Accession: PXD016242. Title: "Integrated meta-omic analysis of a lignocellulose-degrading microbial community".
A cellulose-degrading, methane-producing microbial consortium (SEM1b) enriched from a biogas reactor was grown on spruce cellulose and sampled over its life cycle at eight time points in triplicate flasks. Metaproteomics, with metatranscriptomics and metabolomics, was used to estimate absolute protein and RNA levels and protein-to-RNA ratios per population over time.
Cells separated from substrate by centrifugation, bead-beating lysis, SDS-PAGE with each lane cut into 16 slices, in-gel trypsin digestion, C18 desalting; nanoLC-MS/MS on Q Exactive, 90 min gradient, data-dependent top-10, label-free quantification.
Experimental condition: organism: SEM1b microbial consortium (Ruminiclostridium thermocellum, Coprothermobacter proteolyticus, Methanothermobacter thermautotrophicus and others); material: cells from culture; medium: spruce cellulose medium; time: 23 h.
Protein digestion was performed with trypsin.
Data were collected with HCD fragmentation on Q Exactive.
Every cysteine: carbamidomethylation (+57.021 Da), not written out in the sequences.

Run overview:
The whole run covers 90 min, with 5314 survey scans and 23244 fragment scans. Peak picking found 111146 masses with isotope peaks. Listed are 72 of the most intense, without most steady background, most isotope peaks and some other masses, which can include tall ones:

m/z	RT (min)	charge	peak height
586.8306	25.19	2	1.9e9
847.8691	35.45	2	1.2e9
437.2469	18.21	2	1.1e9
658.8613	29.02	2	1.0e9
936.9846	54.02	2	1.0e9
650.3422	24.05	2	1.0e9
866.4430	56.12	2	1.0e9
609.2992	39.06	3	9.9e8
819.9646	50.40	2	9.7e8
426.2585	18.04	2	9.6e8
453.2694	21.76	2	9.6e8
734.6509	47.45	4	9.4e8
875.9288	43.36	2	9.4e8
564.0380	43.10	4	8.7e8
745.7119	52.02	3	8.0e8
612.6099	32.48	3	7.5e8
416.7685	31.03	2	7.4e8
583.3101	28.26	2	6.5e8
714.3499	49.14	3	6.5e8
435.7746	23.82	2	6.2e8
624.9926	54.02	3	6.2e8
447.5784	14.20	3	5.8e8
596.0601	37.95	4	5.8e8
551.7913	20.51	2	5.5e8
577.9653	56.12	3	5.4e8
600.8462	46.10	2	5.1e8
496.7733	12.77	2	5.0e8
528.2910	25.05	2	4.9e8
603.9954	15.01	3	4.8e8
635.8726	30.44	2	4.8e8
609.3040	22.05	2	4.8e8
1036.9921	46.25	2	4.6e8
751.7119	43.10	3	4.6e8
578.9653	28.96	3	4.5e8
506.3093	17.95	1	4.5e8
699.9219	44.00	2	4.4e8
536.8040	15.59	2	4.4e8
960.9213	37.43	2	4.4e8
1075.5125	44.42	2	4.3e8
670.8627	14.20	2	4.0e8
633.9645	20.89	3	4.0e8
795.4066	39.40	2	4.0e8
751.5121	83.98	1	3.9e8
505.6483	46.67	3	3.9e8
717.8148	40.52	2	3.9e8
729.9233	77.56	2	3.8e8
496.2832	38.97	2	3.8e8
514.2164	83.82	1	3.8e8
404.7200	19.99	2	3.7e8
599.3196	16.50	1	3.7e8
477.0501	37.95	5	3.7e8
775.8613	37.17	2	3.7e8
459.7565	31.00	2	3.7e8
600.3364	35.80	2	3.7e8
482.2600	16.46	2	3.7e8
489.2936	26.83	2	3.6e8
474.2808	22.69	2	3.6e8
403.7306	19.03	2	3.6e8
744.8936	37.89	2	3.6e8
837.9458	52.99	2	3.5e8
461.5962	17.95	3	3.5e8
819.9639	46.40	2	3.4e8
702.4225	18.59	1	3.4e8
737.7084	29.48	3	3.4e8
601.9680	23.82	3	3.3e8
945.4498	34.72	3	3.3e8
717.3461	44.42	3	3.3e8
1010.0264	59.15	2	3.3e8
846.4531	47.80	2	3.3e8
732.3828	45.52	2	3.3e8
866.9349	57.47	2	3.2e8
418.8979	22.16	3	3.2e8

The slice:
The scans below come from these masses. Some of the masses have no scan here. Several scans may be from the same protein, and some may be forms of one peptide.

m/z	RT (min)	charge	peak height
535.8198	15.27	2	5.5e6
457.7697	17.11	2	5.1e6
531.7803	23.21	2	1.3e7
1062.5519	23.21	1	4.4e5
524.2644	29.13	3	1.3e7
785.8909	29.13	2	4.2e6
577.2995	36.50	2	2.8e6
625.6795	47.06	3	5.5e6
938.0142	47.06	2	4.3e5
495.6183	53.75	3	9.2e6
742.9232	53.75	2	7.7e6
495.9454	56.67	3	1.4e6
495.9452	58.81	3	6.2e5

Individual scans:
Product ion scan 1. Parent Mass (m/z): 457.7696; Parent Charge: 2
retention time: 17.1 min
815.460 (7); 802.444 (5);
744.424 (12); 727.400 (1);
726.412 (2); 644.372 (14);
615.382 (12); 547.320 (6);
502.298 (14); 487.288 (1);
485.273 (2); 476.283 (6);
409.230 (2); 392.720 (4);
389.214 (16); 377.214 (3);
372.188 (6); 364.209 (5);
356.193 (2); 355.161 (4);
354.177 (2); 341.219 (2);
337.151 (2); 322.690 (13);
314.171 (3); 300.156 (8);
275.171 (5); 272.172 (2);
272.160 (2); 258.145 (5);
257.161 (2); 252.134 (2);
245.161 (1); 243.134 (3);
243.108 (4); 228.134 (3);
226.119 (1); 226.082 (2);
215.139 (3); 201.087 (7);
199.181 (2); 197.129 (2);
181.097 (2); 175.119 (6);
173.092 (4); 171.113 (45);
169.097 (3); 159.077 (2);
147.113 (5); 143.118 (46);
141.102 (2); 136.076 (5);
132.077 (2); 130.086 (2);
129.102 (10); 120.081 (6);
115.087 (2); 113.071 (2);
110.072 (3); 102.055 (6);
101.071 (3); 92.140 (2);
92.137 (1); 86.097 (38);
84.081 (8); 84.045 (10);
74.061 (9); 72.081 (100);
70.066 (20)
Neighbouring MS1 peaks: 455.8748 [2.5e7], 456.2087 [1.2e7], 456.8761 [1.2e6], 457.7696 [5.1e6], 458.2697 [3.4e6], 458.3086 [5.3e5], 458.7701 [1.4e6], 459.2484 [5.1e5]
Fragment annotation: 147.113 is y1 | 275.171 is y2 | 389.214 is y3 | 502.298 is y4 | 615.382 is y5 | 744.424 is y6 | 815.460 is y7 | 171.113 is b2 | 300.156 is b3 | 129.102 is y1-H2O | 130.086 is y1-NH3 | 257.161 is y2-H2O | 258.145 is y2-NH3 | 372.188 is y3-NH3 | 485.273 is y4-NH3 | 726.412 is y6-H2O | 727.400 is y6-NH3 | 143.118 is a2 | 272.160 is a3 | 173.092 is internal AE-CO | 201.087 is internal AE | 215.139 is internal EI-CO | 228.134 is internal IN | 243.108 is internal NQ | 243.134 is internal EI | 314.171 is internal AEI | 341.219 is internal IIN | 356.193 is internal INQ | 72.081 is imm V | 84.045 is imm E-H2O | 84.081 is imm K-NH3 | 86.097 is imm L/I | 101.071 is imm Q | 102.055 is imm E
Call: VAEIINQK (prob. 99%)
Another precursor seems to contribute: IGTPAVTTR [z=2] - 175.119 is y1 | 377.214 is y3 | 476.283 is y4 | 547.320 is y5 | 644.372 is y6 | 802.444 is y8

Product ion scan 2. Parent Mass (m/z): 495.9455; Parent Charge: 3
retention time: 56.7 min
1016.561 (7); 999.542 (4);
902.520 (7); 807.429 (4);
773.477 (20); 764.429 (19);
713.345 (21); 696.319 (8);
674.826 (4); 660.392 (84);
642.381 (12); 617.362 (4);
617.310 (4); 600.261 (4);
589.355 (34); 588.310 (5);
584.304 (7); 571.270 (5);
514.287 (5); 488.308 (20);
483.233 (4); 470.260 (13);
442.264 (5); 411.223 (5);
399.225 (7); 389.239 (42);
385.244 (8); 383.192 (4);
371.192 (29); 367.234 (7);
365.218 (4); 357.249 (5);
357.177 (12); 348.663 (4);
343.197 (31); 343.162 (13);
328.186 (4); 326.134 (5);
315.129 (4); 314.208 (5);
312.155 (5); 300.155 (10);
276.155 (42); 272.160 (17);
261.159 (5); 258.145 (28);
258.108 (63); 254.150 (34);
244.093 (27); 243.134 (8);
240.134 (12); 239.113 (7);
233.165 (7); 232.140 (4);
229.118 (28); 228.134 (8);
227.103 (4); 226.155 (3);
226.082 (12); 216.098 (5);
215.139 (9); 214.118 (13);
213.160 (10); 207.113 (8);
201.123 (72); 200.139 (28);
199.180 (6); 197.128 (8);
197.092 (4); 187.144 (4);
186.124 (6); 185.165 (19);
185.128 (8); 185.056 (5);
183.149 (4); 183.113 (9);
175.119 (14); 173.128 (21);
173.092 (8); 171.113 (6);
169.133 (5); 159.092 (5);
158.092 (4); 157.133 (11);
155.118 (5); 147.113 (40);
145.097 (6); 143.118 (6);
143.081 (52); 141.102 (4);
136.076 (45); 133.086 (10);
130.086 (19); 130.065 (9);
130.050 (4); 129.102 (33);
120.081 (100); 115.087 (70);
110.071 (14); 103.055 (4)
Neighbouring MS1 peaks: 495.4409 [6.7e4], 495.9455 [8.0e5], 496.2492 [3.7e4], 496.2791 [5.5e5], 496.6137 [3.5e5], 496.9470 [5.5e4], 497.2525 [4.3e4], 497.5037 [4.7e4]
Fragment annotation: 147.113 is y1 | 276.155 is y2 | 389.239 is y3 | 488.308 is y4 | 589.355 is y5 | 660.392 is y6 | 773.477 is y7 | 902.520 is y8 | 1016.561 is y9 | 143.081 is b2 | 258.108 is b3 | 371.192 is b4 | 470.260 is b5 | 584.304 is b6 | 713.345 is b7 | 129.102 is y1-H2O | 130.086 is y1-NH3 | 258.145 is y2-H2O | 642.381 is y6-H2O | 999.542 is y9-NH3 | 696.319 is b7-NH3 | 115.087 is a2 | 343.197 is a4 | 442.264 is a5 | 254.150 is internal ATV-H2O | 272.160 is internal ATV | 300.155 is internal ADI | 314.208 is internal TVI | 328.186 is internal DIV | 343.162 is internal VNE | 357.177 is internal NEL | 385.244 is internal LATV | 399.225 is internal ADIV
Call: AADIVNELATVIQ[Deamidated]K (prob. 99%)

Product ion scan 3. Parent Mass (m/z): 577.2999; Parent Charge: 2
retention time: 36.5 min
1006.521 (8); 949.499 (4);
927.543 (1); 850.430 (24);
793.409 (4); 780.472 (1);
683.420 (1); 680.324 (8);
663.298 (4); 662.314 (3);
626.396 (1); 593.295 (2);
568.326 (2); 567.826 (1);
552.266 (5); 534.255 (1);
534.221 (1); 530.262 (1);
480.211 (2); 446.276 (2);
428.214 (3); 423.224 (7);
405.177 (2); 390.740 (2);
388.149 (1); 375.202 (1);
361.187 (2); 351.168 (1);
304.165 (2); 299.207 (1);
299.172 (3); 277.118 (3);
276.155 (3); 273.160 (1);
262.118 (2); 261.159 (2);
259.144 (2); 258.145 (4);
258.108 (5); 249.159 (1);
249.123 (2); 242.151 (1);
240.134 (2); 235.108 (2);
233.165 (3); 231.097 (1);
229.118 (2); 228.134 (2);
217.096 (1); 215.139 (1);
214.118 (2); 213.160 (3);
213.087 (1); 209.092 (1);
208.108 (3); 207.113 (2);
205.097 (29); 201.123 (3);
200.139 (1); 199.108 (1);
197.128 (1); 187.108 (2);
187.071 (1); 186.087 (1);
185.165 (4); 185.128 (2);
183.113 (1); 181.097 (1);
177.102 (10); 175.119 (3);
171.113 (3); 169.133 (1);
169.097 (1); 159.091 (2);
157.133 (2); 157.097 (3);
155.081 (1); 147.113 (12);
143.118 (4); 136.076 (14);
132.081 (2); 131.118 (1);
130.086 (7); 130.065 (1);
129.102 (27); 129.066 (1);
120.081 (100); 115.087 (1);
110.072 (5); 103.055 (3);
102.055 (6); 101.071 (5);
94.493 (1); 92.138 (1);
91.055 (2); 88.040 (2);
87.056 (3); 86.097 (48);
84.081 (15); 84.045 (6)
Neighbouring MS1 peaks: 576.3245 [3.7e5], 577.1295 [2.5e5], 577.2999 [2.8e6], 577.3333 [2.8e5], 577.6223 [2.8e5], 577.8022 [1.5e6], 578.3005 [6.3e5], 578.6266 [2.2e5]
Fragment annotation: 147.113 is y1 | 276.155 is y2 | 423.224 is y3 | 552.266 is y4 | 680.324 is y5 | 793.409 is y6 | 850.430 is y7 | 949.499 is y8 | 1006.521 is y9 | 205.097 is b2 | 304.165 is b3 | 361.187 is b4 | 129.102 is y1-H2O | 130.086 is y1-NH3 | 258.145 is y2-H2O | 534.255 is y4-H2O | 662.314 is y5-H2O | 663.298 is y5-NH3 | 177.102 is a2 | 143.118 is internal GI-CO | 157.097 is internal GV | 171.113 is internal GI | 214.118 is internal GVG | 242.151 is internal IQ | 249.123 is internal EF-CO | 258.108 is internal QE | 277.118 is internal EF | 299.172 is internal GIQ | 405.177 is internal QEF | 428.214 is internal GIQE | 534.221 is internal QEFQ[Deamidated] | 84.045 is imm E-H2O | 84.081 is imm K-NH3 | 86.097 is imm L/I | 101.071 is imm Q | 102.055 is imm E | 120.081 is imm F
Call: FGVGIQEFQ[Deamidated]K (prob. 99%)

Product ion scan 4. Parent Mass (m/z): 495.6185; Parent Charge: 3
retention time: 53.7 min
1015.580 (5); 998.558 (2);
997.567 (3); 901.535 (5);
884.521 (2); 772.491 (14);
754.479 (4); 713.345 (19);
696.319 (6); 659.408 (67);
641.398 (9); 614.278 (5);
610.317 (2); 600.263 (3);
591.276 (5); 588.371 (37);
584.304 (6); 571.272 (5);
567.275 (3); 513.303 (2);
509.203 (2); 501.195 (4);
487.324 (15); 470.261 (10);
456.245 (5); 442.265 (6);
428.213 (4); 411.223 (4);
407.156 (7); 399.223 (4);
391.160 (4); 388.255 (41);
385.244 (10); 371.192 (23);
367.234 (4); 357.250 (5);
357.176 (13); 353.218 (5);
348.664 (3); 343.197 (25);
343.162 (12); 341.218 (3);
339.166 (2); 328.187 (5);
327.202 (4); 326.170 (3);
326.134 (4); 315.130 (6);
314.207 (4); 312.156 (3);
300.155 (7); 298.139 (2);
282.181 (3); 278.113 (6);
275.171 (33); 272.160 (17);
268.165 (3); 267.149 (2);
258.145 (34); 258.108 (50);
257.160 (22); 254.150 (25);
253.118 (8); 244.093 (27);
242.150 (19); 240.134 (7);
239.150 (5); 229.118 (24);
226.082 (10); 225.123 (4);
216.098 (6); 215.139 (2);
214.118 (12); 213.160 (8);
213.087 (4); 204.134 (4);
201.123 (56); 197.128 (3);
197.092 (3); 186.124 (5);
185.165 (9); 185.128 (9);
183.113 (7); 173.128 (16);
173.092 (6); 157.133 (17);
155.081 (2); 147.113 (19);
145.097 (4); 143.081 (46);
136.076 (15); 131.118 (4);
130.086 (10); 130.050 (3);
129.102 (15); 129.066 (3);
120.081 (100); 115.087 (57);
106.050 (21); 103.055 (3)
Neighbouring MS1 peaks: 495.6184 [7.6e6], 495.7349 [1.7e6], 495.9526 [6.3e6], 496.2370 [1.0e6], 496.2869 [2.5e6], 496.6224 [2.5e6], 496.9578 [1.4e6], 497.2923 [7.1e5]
Relative to scan 2, the neutral mass is about 0.98 Da lighter. Shared peaks include that scan's b2, b3, b4, b5, b6, b7 and y1. Moved by the same mass: that scan's y2 to 275.171, y3 to 388.255, y4 to 487.324, y5 to 588.371, y6 to 659.408.
Fragment annotation: 147.113 is y1 | 275.171 is y2 | 388.255 is y3 | 487.324 is y4 | 588.371 is y5 | 659.408 is y6 | 772.491 is y7 | 901.535 is y8 | 1015.580 is y9 | 143.081 is b2 | 258.108 is b3 | 371.192 is b4 | 470.261 is b5 | 584.304 is b6 | 713.345 is b7 | 129.102 is y1-H2O | 130.086 is y1-NH3 | 257.160 is y2-H2O | 258.145 is y2-NH3 | 641.398 is y6-H2O | 754.479 is y7-H2O | 442.265 is y8-H2O 2+ | 997.567 is y9-H2O | 998.558 is y9-NH3 | 567.275 is b6-NH3 | 696.319 is b7-NH3 | 115.087 is a2 | 343.197 is a4 | 145.097 is internal AT-CO | 155.081 is internal AT-H2O | 157.133 is internal LA-CO | 173.092 is internal AT | 173.128 is internal TV-CO | 183.113 is internal TV-H2O | 185.128 is internal LA | 185.165 is internal IV-CO | 186.124 is internal VN-CO | 201.123 is internal TV | 213.160 is internal IV | 214.118 is internal VN | 216.098 is internal NE-CO | 226.082 is internal NE-H2O | 229.118 is internal DI | 242.150 is internal IQ | 244.093 is internal NE | 254.150 is internal ATV-H2O | 272.160 is internal ATV | 300.155 is internal ADI | 314.207 is internal TVI | 327.202 is internal IVN | 328.187 is internal DIV | 339.166 is internal NEL-H2O | 341.218 is internal VIQ | 343.162 is internal VNE | 357.176 is internal NEL | 385.244 is internal LATV | 399.223 is internal ADIV | 428.213 is internal NELA | 456.245 is internal IVNE
Call: AADIVNELATVIQK (prob. 99%)

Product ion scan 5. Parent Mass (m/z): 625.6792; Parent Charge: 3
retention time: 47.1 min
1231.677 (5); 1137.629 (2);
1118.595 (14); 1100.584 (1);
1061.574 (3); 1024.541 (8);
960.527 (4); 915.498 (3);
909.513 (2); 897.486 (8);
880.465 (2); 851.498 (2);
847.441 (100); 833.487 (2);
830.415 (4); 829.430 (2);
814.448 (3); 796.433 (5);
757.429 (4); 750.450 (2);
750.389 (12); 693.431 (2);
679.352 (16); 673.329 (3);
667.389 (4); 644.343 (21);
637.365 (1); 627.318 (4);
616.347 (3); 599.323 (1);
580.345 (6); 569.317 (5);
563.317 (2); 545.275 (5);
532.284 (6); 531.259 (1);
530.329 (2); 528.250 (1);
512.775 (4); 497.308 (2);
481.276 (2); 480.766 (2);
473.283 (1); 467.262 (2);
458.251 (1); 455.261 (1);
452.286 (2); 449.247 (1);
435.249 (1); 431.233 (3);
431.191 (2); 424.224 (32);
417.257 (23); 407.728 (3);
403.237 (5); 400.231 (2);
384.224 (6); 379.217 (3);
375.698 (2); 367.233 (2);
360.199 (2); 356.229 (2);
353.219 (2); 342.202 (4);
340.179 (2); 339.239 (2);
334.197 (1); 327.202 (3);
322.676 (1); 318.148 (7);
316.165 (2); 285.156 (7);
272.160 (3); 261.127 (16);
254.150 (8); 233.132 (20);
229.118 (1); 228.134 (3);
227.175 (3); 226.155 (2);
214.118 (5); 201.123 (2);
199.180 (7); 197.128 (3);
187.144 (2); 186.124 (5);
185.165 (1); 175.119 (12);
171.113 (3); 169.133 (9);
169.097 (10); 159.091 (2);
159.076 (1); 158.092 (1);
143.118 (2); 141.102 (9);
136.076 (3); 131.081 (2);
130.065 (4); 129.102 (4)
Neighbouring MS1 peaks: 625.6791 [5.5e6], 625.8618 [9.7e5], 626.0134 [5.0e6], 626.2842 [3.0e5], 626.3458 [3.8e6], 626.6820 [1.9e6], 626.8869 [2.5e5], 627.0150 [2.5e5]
Fragment annotation: 175.119 is y1 | 417.257 is y4 | 532.284 is y5 | 679.352 is y6 | 340.179 is y6 2+ | 750.389 is y7 | 375.698 is y7 2+ | 847.441 is y8 | 424.224 is y8 2+ | 960.527 is y9 | 480.766 is y9 2+ | 1061.574 is y10 | 1118.595 is y11 | 1231.677 is y12 | 616.347 is y12 2+ | 261.127 is b2 | 318.148 is b3 | 431.233 is b4 | 545.275 is b5 | 644.343 is b6 | 757.429 is b7 | 814.448 is b8 | 915.498 is b9 | 158.092 is y1-NH3 | 400.231 is y4-NH3 | 829.430 is y8-H2O | 830.415 is y8-NH3 | 1100.584 is y11-H2O | 197.128 is b2-CH4SO | 254.150 is b3-CH4SO | 367.233 is b4-CH4SO | 481.276 is b5-CH4SO | 528.250 is b5-NH3 | 580.345 is b6-CH4SO | 627.318 is b6-NH3 | 693.431 is b7-CH4SO | 750.450 is b8-CH4SO | 796.433 is b8-H2O | 851.498 is b9-CH4SO | 897.486 is b9-H2O | 233.132 is a2 | 403.237 is a4 | 131.081 is internal GT-CO | 141.102 is internal PA-CO | 143.118 is internal LG-CO | 159.076 is internal GT | 169.097 is internal PA | 171.113 is internal LG | 186.124 is internal GK | 214.118 is internal NV | 228.134 is internal IN | 272.160 is internal IGT | 285.156 is internal GIN | 316.165 is internal PAF | 327.202 is internal INV | 384.224 is internal GINV | 431.191 is internal PAFD
Call: M[Oxidation]LGINVIGTIPAFDGGKR (prob. 99%)
Another precursor seems to contribute: ILDIEHLLER [z=2] - 227.175 is b2 | 342.202 is b3 | 530.329 is y4 | 667.389 is y5 | 909.513 is y7 | 1024.541 is y8 | 1137.629 is y9

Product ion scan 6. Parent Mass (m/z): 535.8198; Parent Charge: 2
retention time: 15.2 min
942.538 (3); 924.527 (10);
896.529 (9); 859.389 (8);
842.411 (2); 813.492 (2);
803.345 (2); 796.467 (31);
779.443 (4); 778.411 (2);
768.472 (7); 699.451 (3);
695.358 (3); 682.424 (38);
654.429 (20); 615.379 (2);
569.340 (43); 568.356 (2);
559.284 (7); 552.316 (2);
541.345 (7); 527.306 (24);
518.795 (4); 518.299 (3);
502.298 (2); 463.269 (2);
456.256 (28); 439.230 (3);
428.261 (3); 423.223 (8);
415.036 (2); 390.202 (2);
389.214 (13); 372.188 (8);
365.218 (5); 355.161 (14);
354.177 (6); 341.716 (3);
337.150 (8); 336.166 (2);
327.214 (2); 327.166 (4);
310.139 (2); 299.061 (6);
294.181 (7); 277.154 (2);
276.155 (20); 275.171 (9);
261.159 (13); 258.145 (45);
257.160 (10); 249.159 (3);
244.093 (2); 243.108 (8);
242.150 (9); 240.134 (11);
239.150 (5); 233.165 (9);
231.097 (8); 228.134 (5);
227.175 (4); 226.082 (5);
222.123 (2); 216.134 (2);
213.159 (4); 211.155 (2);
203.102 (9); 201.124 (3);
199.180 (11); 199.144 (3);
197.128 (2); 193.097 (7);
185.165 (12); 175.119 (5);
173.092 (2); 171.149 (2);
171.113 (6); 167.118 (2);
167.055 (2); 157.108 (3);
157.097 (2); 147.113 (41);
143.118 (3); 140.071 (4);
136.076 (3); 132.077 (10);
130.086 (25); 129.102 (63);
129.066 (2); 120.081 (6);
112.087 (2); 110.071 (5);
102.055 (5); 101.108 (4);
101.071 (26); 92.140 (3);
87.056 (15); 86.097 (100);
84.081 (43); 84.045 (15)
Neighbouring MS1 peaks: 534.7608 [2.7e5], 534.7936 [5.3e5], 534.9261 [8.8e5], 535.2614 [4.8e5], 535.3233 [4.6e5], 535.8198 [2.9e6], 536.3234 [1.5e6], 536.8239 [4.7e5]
Compared with scan 1, the neutral mass is about 156.10 Da heavier. Recurring here: that scan's y1, y2, y3, y4 and y5. Shifted by that mass: scan 1's b2 to 327.214 (b3 here), b3 to 456.256 (b4 here).
Fragment annotation: 147.113 is y1 | 275.171 is y2 | 389.214 is y3 | 502.298 is y4 | 615.379 is y5 | 327.214 is b3 | 456.256 is b4 | 569.340 is b5 | 682.424 is b6 | 341.716 is b6 2+ | 796.467 is b7 | 924.527 is b8 | 129.102 is y1-H2O | 130.086 is y1-NH3 | 257.160 is y2-H2O | 258.145 is y2-NH3 | 372.188 is y3-NH3 | 239.150 is b2-NH3 | 439.230 is b4-NH3 | 552.316 is b5-NH3 | 779.443 is b7-NH3 | 428.261 is a4 | 541.345 is a5 | 654.429 is a6 | 768.472 is a7 | 896.529 is a8 | 527.306 is precursor-NH3 2+ | 143.118 is internal VA-CO | 171.113 is internal VA | 199.180 is internal II-CO | 227.175 is internal II | 228.134 is internal IN | 243.108 is internal NQ | 84.045 is imm E-H2O | 84.081 is imm K-NH3 | 86.097 is imm L/I | 87.056 is imm N | 101.071 is imm Q | 101.108 is imm K | 102.055 is imm E | 112.087 is imm R-NH3
Call: RVAEIINQK (prob. 99%)

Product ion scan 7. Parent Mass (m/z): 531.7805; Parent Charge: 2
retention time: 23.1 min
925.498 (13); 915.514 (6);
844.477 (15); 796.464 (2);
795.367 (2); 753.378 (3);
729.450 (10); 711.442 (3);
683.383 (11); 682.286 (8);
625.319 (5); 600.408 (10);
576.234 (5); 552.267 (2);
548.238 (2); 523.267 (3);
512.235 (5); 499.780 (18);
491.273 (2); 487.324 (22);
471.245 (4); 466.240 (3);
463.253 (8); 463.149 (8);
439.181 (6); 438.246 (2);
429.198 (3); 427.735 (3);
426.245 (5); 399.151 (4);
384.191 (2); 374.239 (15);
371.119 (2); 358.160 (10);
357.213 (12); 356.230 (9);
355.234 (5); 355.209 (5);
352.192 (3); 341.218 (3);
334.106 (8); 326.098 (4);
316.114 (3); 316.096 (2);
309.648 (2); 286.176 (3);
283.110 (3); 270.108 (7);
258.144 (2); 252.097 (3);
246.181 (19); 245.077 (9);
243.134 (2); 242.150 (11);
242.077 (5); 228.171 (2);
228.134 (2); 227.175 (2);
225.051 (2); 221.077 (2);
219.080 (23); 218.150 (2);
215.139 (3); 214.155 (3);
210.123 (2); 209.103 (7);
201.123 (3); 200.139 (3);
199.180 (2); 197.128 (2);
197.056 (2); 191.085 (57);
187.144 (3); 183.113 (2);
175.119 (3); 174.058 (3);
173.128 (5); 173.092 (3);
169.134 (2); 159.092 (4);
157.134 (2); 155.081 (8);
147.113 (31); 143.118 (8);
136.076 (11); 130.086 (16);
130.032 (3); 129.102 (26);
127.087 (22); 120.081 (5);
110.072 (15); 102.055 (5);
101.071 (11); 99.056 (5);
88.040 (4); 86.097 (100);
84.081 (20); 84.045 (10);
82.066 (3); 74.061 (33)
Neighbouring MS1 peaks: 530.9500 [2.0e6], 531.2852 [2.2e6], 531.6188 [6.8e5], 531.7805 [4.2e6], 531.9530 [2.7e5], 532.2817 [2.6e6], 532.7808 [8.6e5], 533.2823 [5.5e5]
Fragment annotation: 147.113 is y1 | 246.181 is y2 | 374.239 is y3 | 487.324 is y4 | 600.408 is y5 | 729.450 is y6 | 844.477 is y7 | 915.514 is y8 | 219.080 is b2 | 334.106 is b3 | 463.149 is b4 | 576.234 is b5 | 129.102 is y1-H2O | 130.086 is y1-NH3 | 228.171 is y2-H2O | 356.230 is y3-H2O | 357.213 is y3-NH3 | 711.442 is y6-H2O | 155.081 is b2-CH4SO | 270.108 is b3-CH4SO | 316.096 is b3-H2O | 399.151 is b4-CH4SO | 512.235 is b5-CH4SO | 625.319 is b6-CH4SO | 753.378 is b7-CH4SO | 191.085 is a2 | 548.238 is a5 | 499.780 is precursor-CH4SO 2+ | 523.267 is precursor-NH3 2+ | 199.180 is internal II-CO | 200.139 is internal QV-CO | 214.155 is internal IQ-CO | 215.139 is internal EI-CO | 227.175 is internal II | 228.134 is internal QV | 242.150 is internal IQ | 243.134 is internal EI | 245.077 is internal DE | 316.114 is internal ADE | 341.218 is internal IQV | 355.234 is internal IIQ | 358.160 is internal DEI | 429.198 is internal ADEI | 471.245 is internal DEII | 84.045 is imm E-H2O | 84.081 is imm K-NH3 | 86.097 is imm L/I | 88.040 is imm D | 101.071 is imm Q | 102.055 is imm E
Call: M[Oxidation]ADEIIQVK (prob. 99%)
Another precursor seems to contribute: M[Oxidation]YKQDILGSIAHAK [z=3] - 218.150 is y2 | 355.209 is y3 | 426.245 is y4 | 682.286 is b5 | 683.383 is y7 | 795.367 is b6 | 796.464 is y8

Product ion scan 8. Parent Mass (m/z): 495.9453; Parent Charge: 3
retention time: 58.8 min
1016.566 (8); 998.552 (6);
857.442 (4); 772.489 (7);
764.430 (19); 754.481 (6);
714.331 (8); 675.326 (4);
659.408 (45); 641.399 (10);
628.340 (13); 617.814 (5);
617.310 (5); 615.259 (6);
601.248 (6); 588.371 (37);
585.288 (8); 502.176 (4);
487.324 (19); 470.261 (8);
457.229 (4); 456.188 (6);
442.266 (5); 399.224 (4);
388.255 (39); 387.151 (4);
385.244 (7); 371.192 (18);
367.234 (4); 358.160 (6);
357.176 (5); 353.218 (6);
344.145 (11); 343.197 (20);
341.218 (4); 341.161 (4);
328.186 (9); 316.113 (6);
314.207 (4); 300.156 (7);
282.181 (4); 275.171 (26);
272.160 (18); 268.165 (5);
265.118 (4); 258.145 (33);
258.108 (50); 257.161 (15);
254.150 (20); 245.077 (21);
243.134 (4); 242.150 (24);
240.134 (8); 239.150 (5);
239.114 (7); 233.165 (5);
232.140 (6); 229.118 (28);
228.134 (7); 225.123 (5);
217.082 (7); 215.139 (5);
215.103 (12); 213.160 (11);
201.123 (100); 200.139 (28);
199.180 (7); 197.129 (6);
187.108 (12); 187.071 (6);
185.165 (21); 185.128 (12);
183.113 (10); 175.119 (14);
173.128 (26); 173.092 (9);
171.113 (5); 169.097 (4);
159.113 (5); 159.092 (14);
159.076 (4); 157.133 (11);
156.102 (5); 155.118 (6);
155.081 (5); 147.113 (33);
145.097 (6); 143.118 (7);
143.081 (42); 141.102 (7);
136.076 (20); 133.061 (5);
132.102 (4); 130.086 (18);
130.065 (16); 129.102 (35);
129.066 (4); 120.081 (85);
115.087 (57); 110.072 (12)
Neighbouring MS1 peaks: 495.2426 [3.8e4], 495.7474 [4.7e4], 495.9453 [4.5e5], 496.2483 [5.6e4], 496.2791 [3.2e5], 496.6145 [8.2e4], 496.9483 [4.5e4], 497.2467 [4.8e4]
The same precursor as scan 2, but 2 min later. A modification may sit on another residue here, which would move the fragments between the two sites. Shared peaks include scan 2's b2, b3, b4, b5, y1 and y9.
Fragment annotation: 147.113 is y1 | 275.171 is y2 | 388.255 is y3 | 487.324 is y4 | 588.371 is y5 | 659.408 is y6 | 772.489 is y7 | 1016.566 is y9 | 143.081 is b2 | 258.108 is b3 | 371.192 is b4 | 470.261 is b5 | 585.288 is b6 | 714.331 is b7 | 129.102 is y1-H2O | 130.086 is y1-NH3 | 257.161 is y2-H2O | 258.145 is y2-NH3 | 641.399 is y6-H2O | 754.481 is y7-H2O | 442.266 is y8-H2O 2+ | 998.552 is y9-H2O | 115.087 is a2 | 343.197 is a4 | 254.150 is internal ATV-H2O | 272.160 is internal ATV | 300.156 is internal ADI | 314.207 is internal TVI | 328.186 is internal DIV | 341.218 is internal VIQ | 344.145 is internal VN[Deamidated]E | 358.160 is internal N[Deamidated]EL | 385.244 is internal LATV | 399.224 is internal ADIV | 457.229 is internal IVN[Deamidated]E
Call: AADIVN[Deamidated]ELATVIQK (prob. 99%)

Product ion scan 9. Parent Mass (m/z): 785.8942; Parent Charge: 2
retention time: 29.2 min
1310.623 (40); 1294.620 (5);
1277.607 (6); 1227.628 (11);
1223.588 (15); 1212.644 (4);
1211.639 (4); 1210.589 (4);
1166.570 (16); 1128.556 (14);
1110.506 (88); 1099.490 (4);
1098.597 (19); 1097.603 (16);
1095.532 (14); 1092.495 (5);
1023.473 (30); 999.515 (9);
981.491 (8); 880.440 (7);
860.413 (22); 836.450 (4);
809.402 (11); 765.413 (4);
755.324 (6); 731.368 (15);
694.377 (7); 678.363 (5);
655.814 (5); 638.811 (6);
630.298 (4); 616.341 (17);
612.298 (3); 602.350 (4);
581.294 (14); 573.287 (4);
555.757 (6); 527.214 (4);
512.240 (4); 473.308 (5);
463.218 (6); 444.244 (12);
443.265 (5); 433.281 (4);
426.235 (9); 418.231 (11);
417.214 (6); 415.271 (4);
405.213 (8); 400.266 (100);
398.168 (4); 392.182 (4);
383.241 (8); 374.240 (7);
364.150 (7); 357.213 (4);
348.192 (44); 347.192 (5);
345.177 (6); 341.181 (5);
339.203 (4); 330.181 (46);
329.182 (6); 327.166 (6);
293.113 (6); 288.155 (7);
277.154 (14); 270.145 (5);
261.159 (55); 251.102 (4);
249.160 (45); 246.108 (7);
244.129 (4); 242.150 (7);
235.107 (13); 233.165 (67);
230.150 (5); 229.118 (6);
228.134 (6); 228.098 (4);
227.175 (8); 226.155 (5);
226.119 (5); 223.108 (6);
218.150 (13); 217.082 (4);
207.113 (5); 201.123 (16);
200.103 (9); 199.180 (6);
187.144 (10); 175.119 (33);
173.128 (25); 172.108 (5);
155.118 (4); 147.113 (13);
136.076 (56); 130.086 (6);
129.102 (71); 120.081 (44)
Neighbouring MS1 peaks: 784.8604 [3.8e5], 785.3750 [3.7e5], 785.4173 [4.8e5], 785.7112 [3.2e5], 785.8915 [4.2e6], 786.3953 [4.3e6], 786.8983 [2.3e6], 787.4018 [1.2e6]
Fragment annotation: 175.119 is y1 | 400.266 is y3 | 616.341 is y5 | 731.368 is y6 | 860.413 is y7 | 1023.473 is y8 | 512.240 is y8 2+ | 1110.506 is y9 | 555.757 is y9 2+ | 1223.588 is y10 | 612.298 is y10 2+ | 1310.623 is y11 | 655.814 is y11 2+ | 261.159 is b2 | 348.192 is b3 | 383.241 is y3-NH3 | 1092.495 is y9-H2O | 330.181 is b3-H2O | 443.265 is b4-H2O | 233.165 is a2 | 173.128 is internal SI-CO | 201.123 is internal SI | 207.113 is internal FS-CO | 217.082 is internal DT | 223.108 is internal SY-CO | 226.155 is internal PK | 235.107 is internal FS | 251.102 is internal SY | 270.145 is internal SIS-H2O | 288.155 is internal SIS | 293.113 is internal YE | 341.181 is internal DPK | 120.081 is imm F | 136.076 is imm Y
Call: LFSISYEDTDPKR (prob. 99%)

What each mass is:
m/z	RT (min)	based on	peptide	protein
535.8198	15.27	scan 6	RVAEIINQK	non-specific protein-tyrosine kinase (A3DF66)
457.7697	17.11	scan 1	VAEIINQK	non-specific protein-tyrosine kinase (A3DF66)
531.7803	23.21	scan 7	M[Oxidation]ADEIIQVK	non-specific protein-tyrosine kinase (A3DF66)
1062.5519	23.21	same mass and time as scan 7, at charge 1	M[Oxidation]ADEIIQVK	non-specific protein-tyrosine kinase (A3DF66)
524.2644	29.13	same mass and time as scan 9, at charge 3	LFSISYEDTDPKR	non-specific protein-tyrosine kinase (A3DF66)
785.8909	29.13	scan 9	LFSISYEDTDPKR	non-specific protein-tyrosine kinase (A3DF66)
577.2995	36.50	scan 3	FGVGIQEFQ[Deamidated]K	non-specific protein-tyrosine kinase (A3DF66)
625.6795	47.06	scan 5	M[Oxidation]LGINVIGTIPAFDGGKR	non-specific protein-tyrosine kinase (A3DF66)
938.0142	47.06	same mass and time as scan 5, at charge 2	M[Oxidation]LGINVIGTIPAFDGGKR	non-specific protein-tyrosine kinase (A3DF66)
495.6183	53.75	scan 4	AADIVNELATVIQK	non-specific protein-tyrosine kinase (A3DF66)
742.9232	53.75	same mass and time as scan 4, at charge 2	AADIVNELATVIQK	non-specific protein-tyrosine kinase (A3DF66)
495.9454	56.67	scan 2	AADIVNELATVIQ[Deamidated]K	non-specific protein-tyrosine kinase (A3DF66)
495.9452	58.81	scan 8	AADIVN[Deamidated]ELATVIQK	non-specific protein-tyrosine kinase (A3DF66)

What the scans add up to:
- Scans 1, 2, 3, 4, 5, 6, 7, 8 and 9: 7 peptides of non-specific protein-tyrosine kinase (Cthe_1363, A3DF66, Acetivibrio thermocellus). These scans cover residues 88-106, 118-153 and 210-227 of its 464 residues.